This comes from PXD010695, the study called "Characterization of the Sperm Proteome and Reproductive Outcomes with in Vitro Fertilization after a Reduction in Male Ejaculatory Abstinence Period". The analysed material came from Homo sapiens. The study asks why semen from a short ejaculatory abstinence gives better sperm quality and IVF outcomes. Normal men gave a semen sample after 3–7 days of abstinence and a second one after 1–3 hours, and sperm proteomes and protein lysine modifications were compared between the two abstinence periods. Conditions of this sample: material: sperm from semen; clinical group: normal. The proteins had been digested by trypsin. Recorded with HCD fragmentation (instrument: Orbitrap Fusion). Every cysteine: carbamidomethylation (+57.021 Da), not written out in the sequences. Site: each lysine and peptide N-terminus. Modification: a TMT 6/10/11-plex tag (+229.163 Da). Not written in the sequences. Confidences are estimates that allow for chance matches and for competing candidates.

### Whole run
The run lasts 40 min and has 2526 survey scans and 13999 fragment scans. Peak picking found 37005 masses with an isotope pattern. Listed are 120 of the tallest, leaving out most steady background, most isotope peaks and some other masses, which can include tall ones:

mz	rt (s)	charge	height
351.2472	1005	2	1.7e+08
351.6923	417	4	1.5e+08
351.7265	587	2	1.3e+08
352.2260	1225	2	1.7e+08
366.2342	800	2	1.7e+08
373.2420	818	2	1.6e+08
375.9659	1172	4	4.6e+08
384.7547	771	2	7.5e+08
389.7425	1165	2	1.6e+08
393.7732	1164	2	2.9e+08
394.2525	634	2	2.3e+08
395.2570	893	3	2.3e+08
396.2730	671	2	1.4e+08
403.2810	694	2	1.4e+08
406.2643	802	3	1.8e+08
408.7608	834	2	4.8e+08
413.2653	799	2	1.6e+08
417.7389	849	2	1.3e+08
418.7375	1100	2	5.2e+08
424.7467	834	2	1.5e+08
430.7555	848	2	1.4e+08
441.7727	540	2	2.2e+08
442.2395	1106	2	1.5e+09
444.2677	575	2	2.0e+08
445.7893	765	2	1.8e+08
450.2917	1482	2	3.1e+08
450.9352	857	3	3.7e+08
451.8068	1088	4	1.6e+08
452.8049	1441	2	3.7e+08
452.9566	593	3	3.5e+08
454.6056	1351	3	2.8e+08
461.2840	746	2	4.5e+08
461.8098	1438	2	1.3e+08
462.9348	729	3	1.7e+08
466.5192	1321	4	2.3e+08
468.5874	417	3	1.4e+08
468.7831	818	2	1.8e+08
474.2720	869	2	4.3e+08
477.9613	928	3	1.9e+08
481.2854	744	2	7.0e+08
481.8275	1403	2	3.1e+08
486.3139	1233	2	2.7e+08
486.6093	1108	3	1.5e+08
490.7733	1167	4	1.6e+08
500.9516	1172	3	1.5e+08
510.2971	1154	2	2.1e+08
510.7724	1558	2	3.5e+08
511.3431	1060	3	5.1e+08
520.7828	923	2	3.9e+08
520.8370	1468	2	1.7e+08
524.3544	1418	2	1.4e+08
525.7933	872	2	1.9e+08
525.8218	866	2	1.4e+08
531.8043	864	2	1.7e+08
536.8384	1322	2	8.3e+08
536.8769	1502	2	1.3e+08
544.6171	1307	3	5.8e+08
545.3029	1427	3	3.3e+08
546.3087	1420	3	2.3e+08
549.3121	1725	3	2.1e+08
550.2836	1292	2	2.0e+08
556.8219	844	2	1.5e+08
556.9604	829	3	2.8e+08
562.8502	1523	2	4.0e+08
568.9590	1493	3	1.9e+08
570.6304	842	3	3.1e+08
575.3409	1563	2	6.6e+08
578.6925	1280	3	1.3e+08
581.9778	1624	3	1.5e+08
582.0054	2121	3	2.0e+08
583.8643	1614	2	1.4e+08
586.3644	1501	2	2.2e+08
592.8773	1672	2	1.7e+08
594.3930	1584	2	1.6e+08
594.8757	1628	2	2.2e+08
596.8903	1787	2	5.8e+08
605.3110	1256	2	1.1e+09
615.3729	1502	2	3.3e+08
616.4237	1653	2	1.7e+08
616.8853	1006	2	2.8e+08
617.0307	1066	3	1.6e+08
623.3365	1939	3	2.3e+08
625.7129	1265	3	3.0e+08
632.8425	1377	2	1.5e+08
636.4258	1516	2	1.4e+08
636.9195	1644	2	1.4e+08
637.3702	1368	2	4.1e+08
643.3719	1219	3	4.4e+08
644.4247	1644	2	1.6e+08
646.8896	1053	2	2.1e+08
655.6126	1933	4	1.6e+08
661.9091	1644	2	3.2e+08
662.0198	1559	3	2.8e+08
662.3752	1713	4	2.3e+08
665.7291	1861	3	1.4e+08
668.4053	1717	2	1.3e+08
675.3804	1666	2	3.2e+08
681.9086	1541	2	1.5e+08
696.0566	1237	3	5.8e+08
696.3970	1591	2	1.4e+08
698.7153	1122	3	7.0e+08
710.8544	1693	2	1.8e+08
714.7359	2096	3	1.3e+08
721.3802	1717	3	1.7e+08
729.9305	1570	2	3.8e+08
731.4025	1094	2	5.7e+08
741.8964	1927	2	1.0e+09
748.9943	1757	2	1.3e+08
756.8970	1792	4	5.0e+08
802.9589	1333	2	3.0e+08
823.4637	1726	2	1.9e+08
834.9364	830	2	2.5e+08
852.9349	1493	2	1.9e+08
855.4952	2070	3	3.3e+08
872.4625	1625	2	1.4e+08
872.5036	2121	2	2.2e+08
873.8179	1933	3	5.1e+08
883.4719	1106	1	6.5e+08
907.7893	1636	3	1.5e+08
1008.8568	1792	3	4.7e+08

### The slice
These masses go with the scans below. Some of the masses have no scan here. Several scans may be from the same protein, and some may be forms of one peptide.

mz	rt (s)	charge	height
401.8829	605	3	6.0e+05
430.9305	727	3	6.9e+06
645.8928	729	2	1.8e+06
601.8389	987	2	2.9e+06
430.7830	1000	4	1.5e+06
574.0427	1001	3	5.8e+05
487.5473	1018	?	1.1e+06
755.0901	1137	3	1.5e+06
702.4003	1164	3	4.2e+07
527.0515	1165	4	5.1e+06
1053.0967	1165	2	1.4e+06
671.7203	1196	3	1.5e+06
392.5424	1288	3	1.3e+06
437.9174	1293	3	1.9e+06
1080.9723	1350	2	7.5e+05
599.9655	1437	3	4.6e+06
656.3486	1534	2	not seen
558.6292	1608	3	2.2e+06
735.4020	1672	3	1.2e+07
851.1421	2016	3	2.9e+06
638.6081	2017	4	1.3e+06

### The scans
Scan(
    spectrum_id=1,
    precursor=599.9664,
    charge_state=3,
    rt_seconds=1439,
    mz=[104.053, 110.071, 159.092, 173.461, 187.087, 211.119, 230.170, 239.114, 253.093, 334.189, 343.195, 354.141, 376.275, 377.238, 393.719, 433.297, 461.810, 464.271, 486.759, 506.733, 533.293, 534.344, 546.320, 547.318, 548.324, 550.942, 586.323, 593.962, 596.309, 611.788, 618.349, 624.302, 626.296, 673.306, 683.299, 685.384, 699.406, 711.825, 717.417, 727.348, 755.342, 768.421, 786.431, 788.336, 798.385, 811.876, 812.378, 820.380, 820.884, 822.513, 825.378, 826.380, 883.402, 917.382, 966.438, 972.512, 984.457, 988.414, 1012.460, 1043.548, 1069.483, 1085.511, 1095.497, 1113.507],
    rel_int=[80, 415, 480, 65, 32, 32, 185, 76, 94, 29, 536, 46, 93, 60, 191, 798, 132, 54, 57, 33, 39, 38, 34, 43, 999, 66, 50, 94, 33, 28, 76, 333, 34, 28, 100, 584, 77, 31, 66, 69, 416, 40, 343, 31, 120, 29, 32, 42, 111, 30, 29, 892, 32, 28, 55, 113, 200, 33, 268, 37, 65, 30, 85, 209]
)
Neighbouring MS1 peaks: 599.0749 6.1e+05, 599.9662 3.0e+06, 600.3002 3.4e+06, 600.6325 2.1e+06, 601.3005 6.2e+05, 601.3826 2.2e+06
What each peak is:
- imm(M), 104.053
- imm(H), 110.071
- imm(W), 159.092
- TH-CO internal, 211.119
- cleaved tag, 230.170
- TH internal, 239.114
- HD internal, 253.093
- y4-H2O²⁺, 334.189
- y4²⁺, 343.195
- THD internal, 354.141
- y1, 376.275
- b1, 377.238
- y5²⁺, 393.719
- y2, 433.297
- b2, 464.271
- y6²⁺, 486.759
- y3, 548.324
- precursor-H2O³⁺, 593.962
- a3, 596.309
- b3, 624.302
- b9²⁺, 683.299
- y4, 685.384
- a4, 727.348
- b4, 755.342
- y5-H2O, 768.421
- y5, 786.431
- a5, 798.385
- b5, 826.380
- y6, 972.512
- b6, 1012.460
- y7, 1043.548
- a7, 1085.511
- b7-H2O, 1095.497
- b7, 1113.507
Interpretation: FSCMAWTHDGK
Match probability: 99%
Runners-up: none found
Protein: Prolyl endopeptidase (PREP, P48147)

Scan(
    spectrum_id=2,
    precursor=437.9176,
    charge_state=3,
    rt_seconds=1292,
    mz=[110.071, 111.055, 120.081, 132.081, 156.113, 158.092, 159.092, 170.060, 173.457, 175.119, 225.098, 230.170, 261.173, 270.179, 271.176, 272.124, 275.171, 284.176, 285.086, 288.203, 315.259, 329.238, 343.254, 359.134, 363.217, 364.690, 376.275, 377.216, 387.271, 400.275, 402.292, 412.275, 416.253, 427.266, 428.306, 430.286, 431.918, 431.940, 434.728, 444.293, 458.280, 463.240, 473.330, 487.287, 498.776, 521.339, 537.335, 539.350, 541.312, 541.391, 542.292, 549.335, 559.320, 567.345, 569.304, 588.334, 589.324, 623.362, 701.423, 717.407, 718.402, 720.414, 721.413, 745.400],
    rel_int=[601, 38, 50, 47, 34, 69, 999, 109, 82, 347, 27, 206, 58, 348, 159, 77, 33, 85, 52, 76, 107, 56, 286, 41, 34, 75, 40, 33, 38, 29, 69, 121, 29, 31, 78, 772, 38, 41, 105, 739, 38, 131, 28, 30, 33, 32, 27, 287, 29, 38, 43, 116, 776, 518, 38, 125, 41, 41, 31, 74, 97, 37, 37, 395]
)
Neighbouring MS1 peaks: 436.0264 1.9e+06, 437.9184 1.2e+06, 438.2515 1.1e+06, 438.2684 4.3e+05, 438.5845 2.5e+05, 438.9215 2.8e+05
What each peak is:
- imm(H), 110.071
- y1-NH3, 158.092
- imm(W), 159.092
- y1, 175.119
- SH internal, 225.098
- cleaved tag, 230.170
- GVI internal, 270.179
- y2-NH3, 271.176
- DGV internal, 272.124
- b3-H2O²⁺, 275.171
- b3²⁺, 284.176
- y2, 288.203
- a1, 315.259
- b1, 343.254
- WDG internal, 359.134
- y6-NH3²⁺, 364.690
- b4²⁺, 377.216
- y3, 387.271
- a2, 402.292
- b2-H2O, 412.275
- y4-NH3, 427.266
- b2, 430.286
- precursor-H2O³⁺, 431.918
- b5²⁺, 434.728
- y4, 444.293
- b6²⁺, 463.240
- a3, 539.350
- y5-H2O, 541.312
- y5-NH3, 542.292
- b3-H2O, 549.335
- y5, 559.320
- b3, 567.345
- y6, 745.400
Interpretation: ISHWDGVIR
Match probability: 99%
Runners-up: none found
Protein: Tubulin-specific chaperone D (TBCD, Q9BTW9)

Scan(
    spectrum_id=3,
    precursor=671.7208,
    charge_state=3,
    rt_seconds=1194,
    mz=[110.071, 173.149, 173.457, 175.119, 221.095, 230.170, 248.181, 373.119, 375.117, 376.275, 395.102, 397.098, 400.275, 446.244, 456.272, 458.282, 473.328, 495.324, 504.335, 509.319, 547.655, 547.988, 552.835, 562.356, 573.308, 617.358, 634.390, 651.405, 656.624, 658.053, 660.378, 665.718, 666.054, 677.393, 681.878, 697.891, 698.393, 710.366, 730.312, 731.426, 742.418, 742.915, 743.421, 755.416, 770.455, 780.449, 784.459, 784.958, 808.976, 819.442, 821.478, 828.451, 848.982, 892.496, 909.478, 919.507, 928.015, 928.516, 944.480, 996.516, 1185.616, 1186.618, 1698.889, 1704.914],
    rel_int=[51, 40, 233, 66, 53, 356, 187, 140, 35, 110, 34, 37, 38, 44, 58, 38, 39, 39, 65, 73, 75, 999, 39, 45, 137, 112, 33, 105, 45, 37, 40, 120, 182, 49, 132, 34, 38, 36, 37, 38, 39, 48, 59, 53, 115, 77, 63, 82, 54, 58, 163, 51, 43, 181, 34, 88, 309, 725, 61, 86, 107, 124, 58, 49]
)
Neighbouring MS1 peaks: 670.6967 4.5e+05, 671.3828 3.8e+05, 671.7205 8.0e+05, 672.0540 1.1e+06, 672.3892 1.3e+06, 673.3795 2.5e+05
What each peak is:
- cleaved tag, 230.170
- y1, 376.275
- b2, 446.244
- y2, 504.335
- b5²⁺, 509.319
- b6²⁺, 552.835
- b7²⁺, 617.358
- y3, 651.405
- b4, 660.378
- precursor-H2O³⁺, 665.718
- precursor-NH3³⁺, 666.054
- y7²⁺, 677.393
- b8²⁺, 681.878
- b9²⁺, 755.416
- y4, 780.449
- y9²⁺, 784.459
- y9²⁺ 13C, 784.958
- b10²⁺, 819.442
- y10²⁺, 848.982
- y5, 909.478
- y6, 996.516
Interpretation: SETLKSEEFQK
Match probability: 99%
Runners-up: none found
Protein: Prostatic acid phosphatase (ACP3, P15309)

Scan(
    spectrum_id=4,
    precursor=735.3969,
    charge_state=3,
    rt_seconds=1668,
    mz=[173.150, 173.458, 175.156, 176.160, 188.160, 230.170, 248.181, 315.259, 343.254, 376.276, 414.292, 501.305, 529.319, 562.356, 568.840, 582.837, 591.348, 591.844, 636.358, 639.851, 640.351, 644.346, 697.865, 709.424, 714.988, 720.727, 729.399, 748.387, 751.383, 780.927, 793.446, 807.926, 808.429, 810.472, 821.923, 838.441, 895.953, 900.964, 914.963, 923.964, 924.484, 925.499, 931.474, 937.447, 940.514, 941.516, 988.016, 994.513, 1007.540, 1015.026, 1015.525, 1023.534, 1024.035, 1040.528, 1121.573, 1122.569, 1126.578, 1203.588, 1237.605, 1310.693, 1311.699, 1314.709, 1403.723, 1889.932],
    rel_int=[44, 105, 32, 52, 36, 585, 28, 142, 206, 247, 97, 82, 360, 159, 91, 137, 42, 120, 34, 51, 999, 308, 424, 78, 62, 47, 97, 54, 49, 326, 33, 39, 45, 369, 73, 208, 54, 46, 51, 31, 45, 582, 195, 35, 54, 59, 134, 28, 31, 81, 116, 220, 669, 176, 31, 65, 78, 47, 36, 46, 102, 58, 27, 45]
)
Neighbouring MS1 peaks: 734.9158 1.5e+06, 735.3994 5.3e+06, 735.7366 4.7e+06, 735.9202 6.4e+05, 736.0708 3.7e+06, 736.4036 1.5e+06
What each peak is:
- cleaved tag, 230.170
- a1, 315.259
- b1, 343.254
- y1, 376.276
- b2, 414.292
- b5²⁺, 501.305
- b3, 529.319
- y2, 562.356
- b6²⁺, 582.837
- DKY internal, 636.358
- b7²⁺, 640.351
- b4, 644.346
- b8²⁺, 697.865
- y3, 709.424
- precursor-H2O³⁺, 729.399
- b9²⁺, 748.387
- DDKY internal, 751.383
- y8²⁺, 780.927
- y4-NH3, 793.446
- y4, 810.472
- b10²⁺, 821.923
- y9²⁺, 838.441
- y10²⁺, 895.953
- b11²⁺, 914.963
- y5, 925.499
- y11²⁺, 931.474
- y6, 1040.528
- y7, 1203.588
Interpretation: IADDKYN(+0.98)DTFWK
Match probability: 99%
Runners-up: none found
Protein: Endoplasmin (HSP90B1, P14625)

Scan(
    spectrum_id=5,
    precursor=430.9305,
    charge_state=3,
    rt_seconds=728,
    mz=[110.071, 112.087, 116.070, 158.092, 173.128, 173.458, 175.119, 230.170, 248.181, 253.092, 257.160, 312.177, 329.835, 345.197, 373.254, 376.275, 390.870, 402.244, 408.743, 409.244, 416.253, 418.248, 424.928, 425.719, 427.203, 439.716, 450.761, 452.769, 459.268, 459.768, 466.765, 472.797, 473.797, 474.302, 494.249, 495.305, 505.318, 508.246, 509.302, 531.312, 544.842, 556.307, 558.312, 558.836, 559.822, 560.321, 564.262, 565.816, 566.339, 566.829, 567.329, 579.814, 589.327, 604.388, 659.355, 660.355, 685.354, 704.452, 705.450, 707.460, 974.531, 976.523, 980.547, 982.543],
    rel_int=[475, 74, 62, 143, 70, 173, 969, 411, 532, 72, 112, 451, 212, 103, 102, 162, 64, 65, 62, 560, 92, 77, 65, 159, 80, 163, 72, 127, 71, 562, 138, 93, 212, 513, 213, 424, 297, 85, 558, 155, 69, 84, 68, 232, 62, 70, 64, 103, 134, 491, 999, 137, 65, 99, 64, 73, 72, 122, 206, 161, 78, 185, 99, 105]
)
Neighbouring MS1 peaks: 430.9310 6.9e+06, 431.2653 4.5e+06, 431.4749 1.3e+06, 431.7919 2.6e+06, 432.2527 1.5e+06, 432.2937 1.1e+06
What each peak is:
- imm(R-NH3), 112.087
- y1-NH3, 158.092
- y1, 175.119
- cleaved tag, 230.170
- y2-NH3, 257.160
- b1, 345.197
- y3, 373.254
- b3²⁺, 409.244
- precursor-H2O³⁺, 424.928
- b4-H2O²⁺, 450.761
- b4²⁺, 459.768
- y6²⁺, 473.797
- y4, 474.302
- b5²⁺, 509.302
- b6²⁺, 558.836
- y5, 589.327
Interpretation: DKDTVVR
Match probability: 99%
Runners-up: none found
Protein: Tubulin-specific chaperone D (TBCD, Q9BTW9)

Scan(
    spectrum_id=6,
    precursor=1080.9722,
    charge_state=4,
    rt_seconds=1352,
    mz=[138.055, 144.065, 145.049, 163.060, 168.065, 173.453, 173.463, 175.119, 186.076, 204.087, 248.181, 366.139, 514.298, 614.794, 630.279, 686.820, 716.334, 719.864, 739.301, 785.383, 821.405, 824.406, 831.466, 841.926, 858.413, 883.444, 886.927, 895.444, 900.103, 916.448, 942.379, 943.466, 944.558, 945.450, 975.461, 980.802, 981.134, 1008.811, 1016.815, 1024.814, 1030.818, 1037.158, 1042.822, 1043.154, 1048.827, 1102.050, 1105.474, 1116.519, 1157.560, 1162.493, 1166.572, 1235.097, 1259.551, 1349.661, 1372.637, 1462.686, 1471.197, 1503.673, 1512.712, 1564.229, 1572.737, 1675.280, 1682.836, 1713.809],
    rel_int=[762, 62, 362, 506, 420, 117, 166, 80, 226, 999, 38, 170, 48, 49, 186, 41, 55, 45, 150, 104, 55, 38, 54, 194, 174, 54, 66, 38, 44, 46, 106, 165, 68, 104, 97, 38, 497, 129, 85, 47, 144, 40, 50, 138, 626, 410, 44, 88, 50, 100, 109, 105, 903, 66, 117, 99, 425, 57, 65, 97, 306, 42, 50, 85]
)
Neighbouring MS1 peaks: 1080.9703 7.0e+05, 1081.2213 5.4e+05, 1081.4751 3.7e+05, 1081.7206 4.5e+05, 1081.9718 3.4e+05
What each peak is:
- HexNAc fragment, 138.055
- HexNAc fragment, 144.065
- HexNAc-2H2O, 168.065
- y1, 175.119
- HexNAc-H2O, 186.076
- HexNAc, 204.087
- HexHexNAc, 366.139
- y4, 514.298
- b8²⁺, 614.794
- y11²⁺, 630.279
- y12²⁺, 686.820
- b10²⁺, 719.864
- b11²⁺, 785.383
- b5-H2O, 821.405
- b12²⁺, 841.926
- y7, 858.413
- y8, 945.450
- Y0³⁺, 981.134
- Y1³⁺, 1048.827
- y9, 1105.474
- Y2³⁺, 1116.519
- y10, 1162.493
- y11, 1259.551
- y12, 1372.637
- Y0²⁺, 1471.197
- y13, 1503.673
- Y1²⁺, 1572.737
- b12, 1682.836
- y15, 1713.809
Interpretation: N(+1378.48)ETQHEPYPLMLPGCSPSCPLER with an M+1 precursor
Match probability: 90%
Runners-up: none found
Protein: Prostatic acid phosphatase (ACP3, P15309)

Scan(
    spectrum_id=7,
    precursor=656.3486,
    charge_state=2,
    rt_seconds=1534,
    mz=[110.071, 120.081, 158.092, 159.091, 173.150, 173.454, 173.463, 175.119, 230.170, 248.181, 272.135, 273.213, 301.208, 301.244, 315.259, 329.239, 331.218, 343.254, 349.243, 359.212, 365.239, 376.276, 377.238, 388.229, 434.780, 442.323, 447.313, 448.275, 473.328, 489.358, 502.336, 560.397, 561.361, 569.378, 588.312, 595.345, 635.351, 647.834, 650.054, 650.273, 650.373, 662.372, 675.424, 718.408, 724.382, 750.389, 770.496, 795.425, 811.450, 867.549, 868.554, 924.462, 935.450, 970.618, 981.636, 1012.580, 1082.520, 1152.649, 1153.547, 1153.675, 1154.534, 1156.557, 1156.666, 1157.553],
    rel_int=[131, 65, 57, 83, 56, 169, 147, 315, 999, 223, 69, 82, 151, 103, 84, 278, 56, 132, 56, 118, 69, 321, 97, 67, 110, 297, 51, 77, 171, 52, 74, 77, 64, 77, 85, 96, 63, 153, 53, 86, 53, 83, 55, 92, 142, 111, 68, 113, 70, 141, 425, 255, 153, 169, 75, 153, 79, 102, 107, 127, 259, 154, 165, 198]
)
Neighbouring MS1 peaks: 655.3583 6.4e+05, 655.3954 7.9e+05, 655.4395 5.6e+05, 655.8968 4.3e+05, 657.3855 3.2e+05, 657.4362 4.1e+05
What each peak is:
- imm(F), 120.081
- y1-NH3, 158.092
- y1, 175.119
- cleaved tag, 230.170
- y2-NH3, 272.135
- a1, 349.243
- b1, 377.238
- y3, 388.229
- b2, 448.275
- y5, 588.312
- b3, 595.345
- precursor-NH3²⁺, 647.834
- b4, 724.382
- b5, 795.425
- b6, 924.462
- y8, 935.450
Interpretation: FAFQ(+0.98)AEVNR
Match probability: 99%
Runners-up: none found
Protein: Endoplasmin (HSP90B1, P14625)

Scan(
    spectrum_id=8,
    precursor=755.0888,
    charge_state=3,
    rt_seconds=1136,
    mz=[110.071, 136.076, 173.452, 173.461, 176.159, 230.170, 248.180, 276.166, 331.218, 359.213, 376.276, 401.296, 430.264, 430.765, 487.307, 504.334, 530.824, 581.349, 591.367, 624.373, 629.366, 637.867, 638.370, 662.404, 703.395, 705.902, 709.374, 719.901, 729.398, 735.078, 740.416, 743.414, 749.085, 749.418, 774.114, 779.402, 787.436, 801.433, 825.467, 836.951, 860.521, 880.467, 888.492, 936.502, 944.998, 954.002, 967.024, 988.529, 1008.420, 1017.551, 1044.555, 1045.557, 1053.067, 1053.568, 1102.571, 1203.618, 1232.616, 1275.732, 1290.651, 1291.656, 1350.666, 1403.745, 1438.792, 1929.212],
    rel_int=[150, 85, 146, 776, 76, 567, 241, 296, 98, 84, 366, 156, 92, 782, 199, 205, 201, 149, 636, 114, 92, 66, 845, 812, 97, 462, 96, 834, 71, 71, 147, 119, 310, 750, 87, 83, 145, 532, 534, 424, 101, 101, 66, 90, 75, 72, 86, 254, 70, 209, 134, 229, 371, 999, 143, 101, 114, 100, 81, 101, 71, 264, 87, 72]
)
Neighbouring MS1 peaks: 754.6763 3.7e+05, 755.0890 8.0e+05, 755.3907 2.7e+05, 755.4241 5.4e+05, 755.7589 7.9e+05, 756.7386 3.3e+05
What each peak is:
- imm(Y), 136.076
- cleaved tag, 230.170
- b1, 331.218
- y1, 376.276
- b4²⁺, 430.765
- b5²⁺, 487.307
- y2, 504.334
- b6²⁺, 530.824
- b7²⁺, 581.349
- y3, 591.367
- b8-H2O²⁺, 629.366
- b8²⁺, 638.370
- y4, 662.404
- b9²⁺, 719.901
- precursor-H2O³⁺, 749.085
- precursor-NH3³⁺, 749.418
- b10²⁺, 801.433
- y5, 825.467
- b11²⁺, 836.951
- b4, 860.521
- b12²⁺, 880.467
- y13²⁺, 967.024
- y6, 988.529
- y7, 1102.571
- y8, 1203.618
- b8, 1275.732
- y9, 1290.651
- y9 13C, 1291.656
- y10, 1403.745
- b9, 1438.792
Interpretation: TGKDISTNYYASQK
Match probability: 99%
Runners-up: none found
Protein: Endoplasmin (HSP90B1, P14625)

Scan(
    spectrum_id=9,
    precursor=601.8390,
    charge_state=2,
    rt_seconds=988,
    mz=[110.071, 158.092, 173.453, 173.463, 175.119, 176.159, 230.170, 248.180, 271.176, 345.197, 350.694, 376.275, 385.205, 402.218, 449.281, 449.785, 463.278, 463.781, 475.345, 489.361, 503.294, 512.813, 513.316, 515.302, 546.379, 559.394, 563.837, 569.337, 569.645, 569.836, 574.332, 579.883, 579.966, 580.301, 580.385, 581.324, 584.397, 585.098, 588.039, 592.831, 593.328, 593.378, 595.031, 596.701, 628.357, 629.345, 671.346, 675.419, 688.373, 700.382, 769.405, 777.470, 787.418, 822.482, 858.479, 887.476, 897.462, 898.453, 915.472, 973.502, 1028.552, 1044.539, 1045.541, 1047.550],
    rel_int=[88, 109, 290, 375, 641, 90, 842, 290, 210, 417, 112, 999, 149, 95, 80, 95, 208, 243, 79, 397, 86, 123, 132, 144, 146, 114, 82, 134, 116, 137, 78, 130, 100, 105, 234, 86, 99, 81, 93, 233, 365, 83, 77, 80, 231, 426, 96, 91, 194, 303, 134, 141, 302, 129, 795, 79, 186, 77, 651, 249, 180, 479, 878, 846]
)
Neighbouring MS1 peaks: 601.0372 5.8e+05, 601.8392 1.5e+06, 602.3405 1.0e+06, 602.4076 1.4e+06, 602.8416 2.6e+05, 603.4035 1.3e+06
What each peak is:
- y1-NH3, 158.092
- y1, 175.119
- cleaved tag, 230.170
- y2-NH3, 271.176
- b1, 345.197
- b2, 402.218
- y4, 503.294
- b3, 515.302
- y5, 574.332
- precursor-H2O²⁺, 592.831
- precursor-NH3²⁺, 593.328
- b4, 629.345
- y6-NH3, 671.346
- y6, 688.373
- b5, 700.382
- b6-H2O, 769.405
- b6, 787.418
- y8, 858.479
- a7, 887.476
- b7-H2O, 897.462
- b7-NH3, 898.453
- b7, 915.472
- b8, 1028.552
Interpretation: DGLNASQIR
Match probability: 99%
Runners-up: none found
Protein: Endoplasmin (HSP90B1, P14625)

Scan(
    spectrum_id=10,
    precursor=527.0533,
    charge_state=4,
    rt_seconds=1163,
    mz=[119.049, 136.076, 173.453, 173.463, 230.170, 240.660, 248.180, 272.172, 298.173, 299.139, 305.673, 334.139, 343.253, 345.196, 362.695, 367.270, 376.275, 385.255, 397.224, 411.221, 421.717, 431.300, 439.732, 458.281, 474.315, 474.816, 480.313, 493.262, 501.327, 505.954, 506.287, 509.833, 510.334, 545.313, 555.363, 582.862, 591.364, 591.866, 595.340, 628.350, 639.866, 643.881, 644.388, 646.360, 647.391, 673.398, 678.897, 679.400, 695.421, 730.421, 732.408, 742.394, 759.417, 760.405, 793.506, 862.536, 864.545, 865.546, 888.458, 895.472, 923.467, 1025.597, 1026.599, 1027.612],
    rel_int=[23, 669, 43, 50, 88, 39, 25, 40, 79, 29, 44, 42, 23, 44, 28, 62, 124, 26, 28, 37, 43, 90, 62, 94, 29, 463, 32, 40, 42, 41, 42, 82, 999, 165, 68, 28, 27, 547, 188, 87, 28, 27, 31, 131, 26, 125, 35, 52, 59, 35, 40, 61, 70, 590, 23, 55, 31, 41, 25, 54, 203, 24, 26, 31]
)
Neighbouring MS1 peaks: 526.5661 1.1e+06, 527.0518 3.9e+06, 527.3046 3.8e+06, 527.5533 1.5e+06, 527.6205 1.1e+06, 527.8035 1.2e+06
What each peak is:
- imm(Y), 136.076
- cleaved tag, 230.170
- b1, 345.196
- y2²⁺, 367.270
- y1, 376.275
- y3²⁺, 431.300
- b2, 458.281
- y4²⁺, 474.816
- y5-H2O²⁺, 501.327
- y5²⁺, 510.334
- b3, 545.313
- y6-H2O²⁺, 582.862
- y6²⁺, 591.866
- b4-H2O, 628.350
- ASQK internal, 644.388
- b4, 646.360
- y7²⁺, 673.398
- y8²⁺, 730.421
- a5, 732.408
- b5-H2O, 742.394
- b5, 760.405
- a6, 895.472
- b6, 923.467
Interpretation: DISTNYYASQKK
Match probability: 99%
Runners-up: none found
Protein: Endoplasmin (HSP90B1, P14625)

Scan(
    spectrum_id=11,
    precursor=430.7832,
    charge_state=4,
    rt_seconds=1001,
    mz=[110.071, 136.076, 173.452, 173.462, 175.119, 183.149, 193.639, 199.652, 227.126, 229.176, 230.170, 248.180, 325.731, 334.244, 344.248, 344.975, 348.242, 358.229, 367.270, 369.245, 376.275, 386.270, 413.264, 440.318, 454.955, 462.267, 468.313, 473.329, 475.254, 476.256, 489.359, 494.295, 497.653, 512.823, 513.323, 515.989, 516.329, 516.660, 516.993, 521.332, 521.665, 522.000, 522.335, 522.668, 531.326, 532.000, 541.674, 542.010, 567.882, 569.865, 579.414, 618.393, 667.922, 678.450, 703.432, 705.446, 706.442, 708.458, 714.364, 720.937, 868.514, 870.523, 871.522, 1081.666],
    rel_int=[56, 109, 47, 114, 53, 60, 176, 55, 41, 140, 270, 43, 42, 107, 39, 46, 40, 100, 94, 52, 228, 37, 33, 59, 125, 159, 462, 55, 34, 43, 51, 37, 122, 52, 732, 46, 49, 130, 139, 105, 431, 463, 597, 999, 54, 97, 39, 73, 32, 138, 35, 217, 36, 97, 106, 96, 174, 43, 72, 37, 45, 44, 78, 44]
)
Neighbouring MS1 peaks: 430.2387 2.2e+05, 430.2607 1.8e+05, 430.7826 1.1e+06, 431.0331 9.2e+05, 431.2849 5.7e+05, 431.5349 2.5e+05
What each peak is:
- imm(Y), 136.076
- b1²⁺, 193.639
- cleaved tag, 230.170
- b4²⁺, 348.242
- y2²⁺, 367.270
- y1, 376.275
- b1, 386.270
- b2-NH3, 468.313
- b6²⁺, 494.295
- y4²⁺, 513.323
- y5²⁺, 569.865
- y6²⁺, 618.393
- y7²⁺, 667.922
- b4-NH3, 678.450
Interpretation: RVPIYEKK
Match probability: 99%
Runners-up: none found
Protein: Cocaine- and amphetamine-regulated transcript protein (CARTPT, Q16568)

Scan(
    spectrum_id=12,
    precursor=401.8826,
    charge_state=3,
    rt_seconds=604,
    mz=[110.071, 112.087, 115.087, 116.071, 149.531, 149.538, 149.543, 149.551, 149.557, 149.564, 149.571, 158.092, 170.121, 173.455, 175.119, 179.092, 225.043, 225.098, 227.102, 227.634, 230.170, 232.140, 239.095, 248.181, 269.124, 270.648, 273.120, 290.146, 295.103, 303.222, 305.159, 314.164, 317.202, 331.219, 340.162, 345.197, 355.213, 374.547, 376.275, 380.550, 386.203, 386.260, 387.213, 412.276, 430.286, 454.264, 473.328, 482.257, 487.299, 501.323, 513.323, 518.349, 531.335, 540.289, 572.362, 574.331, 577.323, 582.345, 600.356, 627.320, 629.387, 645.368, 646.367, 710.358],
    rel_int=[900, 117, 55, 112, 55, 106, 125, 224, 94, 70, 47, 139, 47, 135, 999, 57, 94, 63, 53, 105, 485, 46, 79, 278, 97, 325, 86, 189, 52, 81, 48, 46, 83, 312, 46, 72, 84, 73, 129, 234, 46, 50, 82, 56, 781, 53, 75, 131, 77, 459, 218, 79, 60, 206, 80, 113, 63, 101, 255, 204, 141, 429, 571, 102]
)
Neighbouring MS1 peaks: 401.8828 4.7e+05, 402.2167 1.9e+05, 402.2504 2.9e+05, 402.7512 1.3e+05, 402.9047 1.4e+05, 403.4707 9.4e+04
What each peak is:
- imm(H), 110.071
- imm(R-NH3), 112.087
- y1-NH3, 158.092
- y1, 175.119
- SH internal, 225.098
- cleaved tag, 230.170
- y4²⁺, 270.648
- y2-NH3, 273.120
- y2, 290.146
- a1, 303.222
- y5-H2O²⁺, 305.159
- y5²⁺, 314.164
- b1, 331.219
- precursor-CH4SO³⁺, 380.550
- y3-NH3, 386.203
- b2-H2O, 412.276
- b2, 430.286
- b3-CH4SO, 513.323
- y4, 540.289
- b3, 577.323
- b4-CH4SO, 600.356
- y5, 627.320
- y6-CH4SO, 710.358
Interpretation: TVM(+15.99)SHLDR
Match probability: 99%
Runners-up: none found
Protein: N-acetyltaurine hydrolase (PTER, Q96BW5)

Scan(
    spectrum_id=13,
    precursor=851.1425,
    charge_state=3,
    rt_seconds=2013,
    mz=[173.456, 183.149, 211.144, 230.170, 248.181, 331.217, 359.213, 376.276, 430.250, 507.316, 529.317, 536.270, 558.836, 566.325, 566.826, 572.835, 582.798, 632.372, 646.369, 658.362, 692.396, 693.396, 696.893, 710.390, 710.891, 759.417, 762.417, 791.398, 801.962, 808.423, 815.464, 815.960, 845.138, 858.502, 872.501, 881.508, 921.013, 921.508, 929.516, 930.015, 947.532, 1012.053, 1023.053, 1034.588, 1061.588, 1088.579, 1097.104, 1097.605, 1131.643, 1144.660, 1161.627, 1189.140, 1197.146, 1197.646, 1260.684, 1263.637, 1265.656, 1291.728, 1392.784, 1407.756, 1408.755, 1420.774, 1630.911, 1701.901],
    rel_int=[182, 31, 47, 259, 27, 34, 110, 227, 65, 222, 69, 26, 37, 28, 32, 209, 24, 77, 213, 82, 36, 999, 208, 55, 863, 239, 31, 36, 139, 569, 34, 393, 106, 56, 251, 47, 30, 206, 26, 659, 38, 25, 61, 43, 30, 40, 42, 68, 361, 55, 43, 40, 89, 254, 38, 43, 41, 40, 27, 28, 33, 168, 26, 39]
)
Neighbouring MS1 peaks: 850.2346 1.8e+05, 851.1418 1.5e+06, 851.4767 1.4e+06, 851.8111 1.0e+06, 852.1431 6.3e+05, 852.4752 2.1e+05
What each peak is:
- PL-CO internal, 183.149
- PL internal, 211.144
- cleaved tag, 230.170
- a1, 331.217
- b1, 359.213
- y1, 376.276
- b2, 430.250
- y2, 507.316
- b3, 529.317
- y7²⁺, 566.325
- y7²⁺ 13C, 566.826
- b6²⁺, 572.835
- b7²⁺, 646.369
- b4, 658.362
- y3, 693.396
- b8²⁺, 710.891
- b9²⁺, 759.417
- y4-NH3, 791.398
- y4, 808.423
- b10²⁺, 815.960
- precursor-H2O³⁺, 845.138
- b11²⁺, 872.501
- b12-H2O²⁺, 921.013
- y5, 921.508
- b12²⁺, 930.015
- y11²⁺, 947.532
- y12²⁺, 1012.053
- b13²⁺, 1023.053
- y6, 1034.588
- y13²⁺, 1061.588
- b14²⁺, 1088.579
- y14²⁺, 1097.104
- y14²⁺ 13C, 1097.605
- y7, 1131.643
- b6, 1144.660
- y8, 1260.684
- b7, 1291.728
- a8, 1392.784
- y9, 1407.756
- y9 13C, 1408.755
- b8, 1420.774
- b10, 1630.911
Interpretation: EAVEKEFEPLLN(+0.98)WMK
Match probability: 99%
Runners-up: none found
Protein: Endoplasmin (HSP90B1, P14625)

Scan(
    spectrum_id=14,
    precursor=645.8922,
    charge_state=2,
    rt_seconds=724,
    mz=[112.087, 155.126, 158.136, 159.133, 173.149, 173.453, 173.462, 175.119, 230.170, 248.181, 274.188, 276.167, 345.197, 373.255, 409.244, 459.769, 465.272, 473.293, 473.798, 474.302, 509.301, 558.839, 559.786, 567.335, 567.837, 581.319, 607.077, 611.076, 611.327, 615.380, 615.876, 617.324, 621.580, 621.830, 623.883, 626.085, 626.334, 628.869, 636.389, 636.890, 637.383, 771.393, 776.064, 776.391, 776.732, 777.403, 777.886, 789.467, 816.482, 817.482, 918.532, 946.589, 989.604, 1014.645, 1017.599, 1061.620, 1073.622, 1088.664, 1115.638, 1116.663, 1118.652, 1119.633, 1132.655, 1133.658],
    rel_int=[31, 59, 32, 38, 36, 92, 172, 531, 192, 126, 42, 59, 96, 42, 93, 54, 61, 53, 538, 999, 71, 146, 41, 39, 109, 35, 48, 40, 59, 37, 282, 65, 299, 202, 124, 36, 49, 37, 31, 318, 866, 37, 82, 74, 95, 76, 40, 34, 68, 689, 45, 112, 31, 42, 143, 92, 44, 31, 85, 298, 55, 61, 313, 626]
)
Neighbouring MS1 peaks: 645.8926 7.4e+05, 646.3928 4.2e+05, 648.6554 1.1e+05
Same neutral mass as scan 5, in a different charge state and at about the same time. The peaks in common include scan 5's b1, b4²⁺, b5²⁺, b6²⁺, y1, y3, y4 and y6²⁺.
What each peak is:
- imm(R-NH3), 112.087
- y1, 175.119
- cleaved tag, 230.170
- y2, 274.188
- b1, 345.197
- y3, 373.255
- b4²⁺, 459.769
- KD internal, 473.293
- y6²⁺, 473.798
- y4, 474.302
- b5²⁺, 509.301
- b6²⁺, 558.839
- precursor-H2O²⁺, 636.890
- precursor-NH3²⁺, 637.383
- b3, 817.482
- b4, 918.532
- y6, 946.589
- a5, 989.604
- b5, 1017.599
- b6, 1116.663
Interpretation: DKDTVVR
Match probability: 95%
Runners-up: none found
Protein: Tubulin-specific chaperone D (TBCD, Q9BTW9)

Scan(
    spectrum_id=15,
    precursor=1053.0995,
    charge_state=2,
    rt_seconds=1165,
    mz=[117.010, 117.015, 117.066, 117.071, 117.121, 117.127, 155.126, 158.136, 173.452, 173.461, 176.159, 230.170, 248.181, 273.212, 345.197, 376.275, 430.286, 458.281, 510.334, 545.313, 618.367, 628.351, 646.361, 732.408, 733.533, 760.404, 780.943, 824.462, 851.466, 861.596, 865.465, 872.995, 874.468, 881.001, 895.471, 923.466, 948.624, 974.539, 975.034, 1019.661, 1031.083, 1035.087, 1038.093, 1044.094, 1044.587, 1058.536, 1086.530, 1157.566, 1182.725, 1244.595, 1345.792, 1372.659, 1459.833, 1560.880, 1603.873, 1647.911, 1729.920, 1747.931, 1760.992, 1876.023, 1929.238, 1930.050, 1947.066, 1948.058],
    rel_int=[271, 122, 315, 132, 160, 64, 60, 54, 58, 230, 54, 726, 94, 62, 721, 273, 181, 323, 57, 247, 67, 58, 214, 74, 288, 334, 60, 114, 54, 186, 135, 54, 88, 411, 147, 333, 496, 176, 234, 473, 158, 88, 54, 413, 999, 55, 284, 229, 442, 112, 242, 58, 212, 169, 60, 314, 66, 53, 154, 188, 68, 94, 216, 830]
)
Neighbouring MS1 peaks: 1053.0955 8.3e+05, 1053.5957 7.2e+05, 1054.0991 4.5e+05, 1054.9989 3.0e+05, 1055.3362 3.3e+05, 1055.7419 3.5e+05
Same neutral mass as scan 10, in a different charge state and at about the same time. Shared peaks include scan 10's b1, b2, b3, b4, b5, b6 and y1.
What each peak is:
- cleaved tag, 230.170
- b1, 345.197
- y1, 376.275
- a2, 430.286
- b2, 458.281
- b3, 545.313
- a4, 618.367
- b4-H2O, 628.351
- b4, 646.361
- a5, 732.408
- y2, 733.533
- b5, 760.404
- y9²⁺, 780.943
- y10²⁺, 824.462
- y3, 861.596
- b11²⁺, 865.465
- y11²⁺, 881.001
- a6, 895.471
- b6, 923.466
- y4, 948.624
- y5, 1019.661
- precursor-H2O²⁺, 1044.094
- precursor-NH3²⁺, 1044.587
- a7, 1058.536
- b7, 1086.530
- b8, 1157.566
- y6, 1182.725
- b9, 1244.595
- y7, 1345.792
- b10, 1372.659
- y8, 1459.833
- y9, 1560.880
- y10, 1647.911
- b11, 1729.920
- y11, 1760.992
Interpretation: DISTNYYASQKK
Match probability: 99%
Runners-up: none found
Protein: Endoplasmin (HSP90B1, P14625)

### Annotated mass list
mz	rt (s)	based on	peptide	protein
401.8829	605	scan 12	TVM(+15.99)SHLDR	PTER
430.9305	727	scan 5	DKDTVVR	TBCD
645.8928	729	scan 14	DKDTVVR	TBCD
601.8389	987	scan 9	DGLNASQIR	HSP90B1
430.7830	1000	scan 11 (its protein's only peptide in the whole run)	RVPIYEKK	CARTPT (rests on one peptide)
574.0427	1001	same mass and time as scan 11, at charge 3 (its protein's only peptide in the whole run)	RVPIYEKK	CARTPT (rests on one peptide)
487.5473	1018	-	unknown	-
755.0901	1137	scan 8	TGKDISTNYYASQK	HSP90B1
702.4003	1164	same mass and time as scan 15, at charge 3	DISTNYYASQKK	HSP90B1
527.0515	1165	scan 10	DISTNYYASQKK	HSP90B1
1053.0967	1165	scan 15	DISTNYYASQKK	HSP90B1
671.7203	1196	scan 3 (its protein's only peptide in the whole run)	SETLKSEEFQK	ACP3 (rests on one peptide)
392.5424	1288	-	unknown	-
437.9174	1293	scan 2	ISHWDGVIR	TBCD
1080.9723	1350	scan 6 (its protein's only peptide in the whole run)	N(+1378.48)ETQHEPYPLMLPGCSPSCPLER with an M+1 precursor	ACP3 (rests on one peptide)
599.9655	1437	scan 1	FSCMAWTHDGK	PREP
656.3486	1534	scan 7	FAFQ(+0.98)AEVNR	HSP90B1
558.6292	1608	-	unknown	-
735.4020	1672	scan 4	IADDKYN(+0.98)DTFWK	HSP90B1
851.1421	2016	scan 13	EAVEKEFEPLLN(+0.98)WMK	HSP90B1
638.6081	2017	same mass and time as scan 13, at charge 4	EAVEKEFEPLLN(+0.98)WMK	HSP90B1

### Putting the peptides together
- Scans 2, 5 and 14: 2 peptides of Tubulin-specific chaperone D (TBCD, Q9BTW9). These scans cover residues 371-377 and 572-580 of its 1192 residues.
- Scans 3 and 6: 2 peptides of Prostatic acid phosphatase (ACP3, P15309). These scans cover residues 169-179 and 333-355 of its 386 residues.
- Scans 4, 7, 8, 9, 10, 13 and 15: 6 peptides of Endoplasmin (HSP90B1, P14625). These scans cover residues 59-67, 76-84, 475-486, 609-623 and 669-683 of its 803 residues.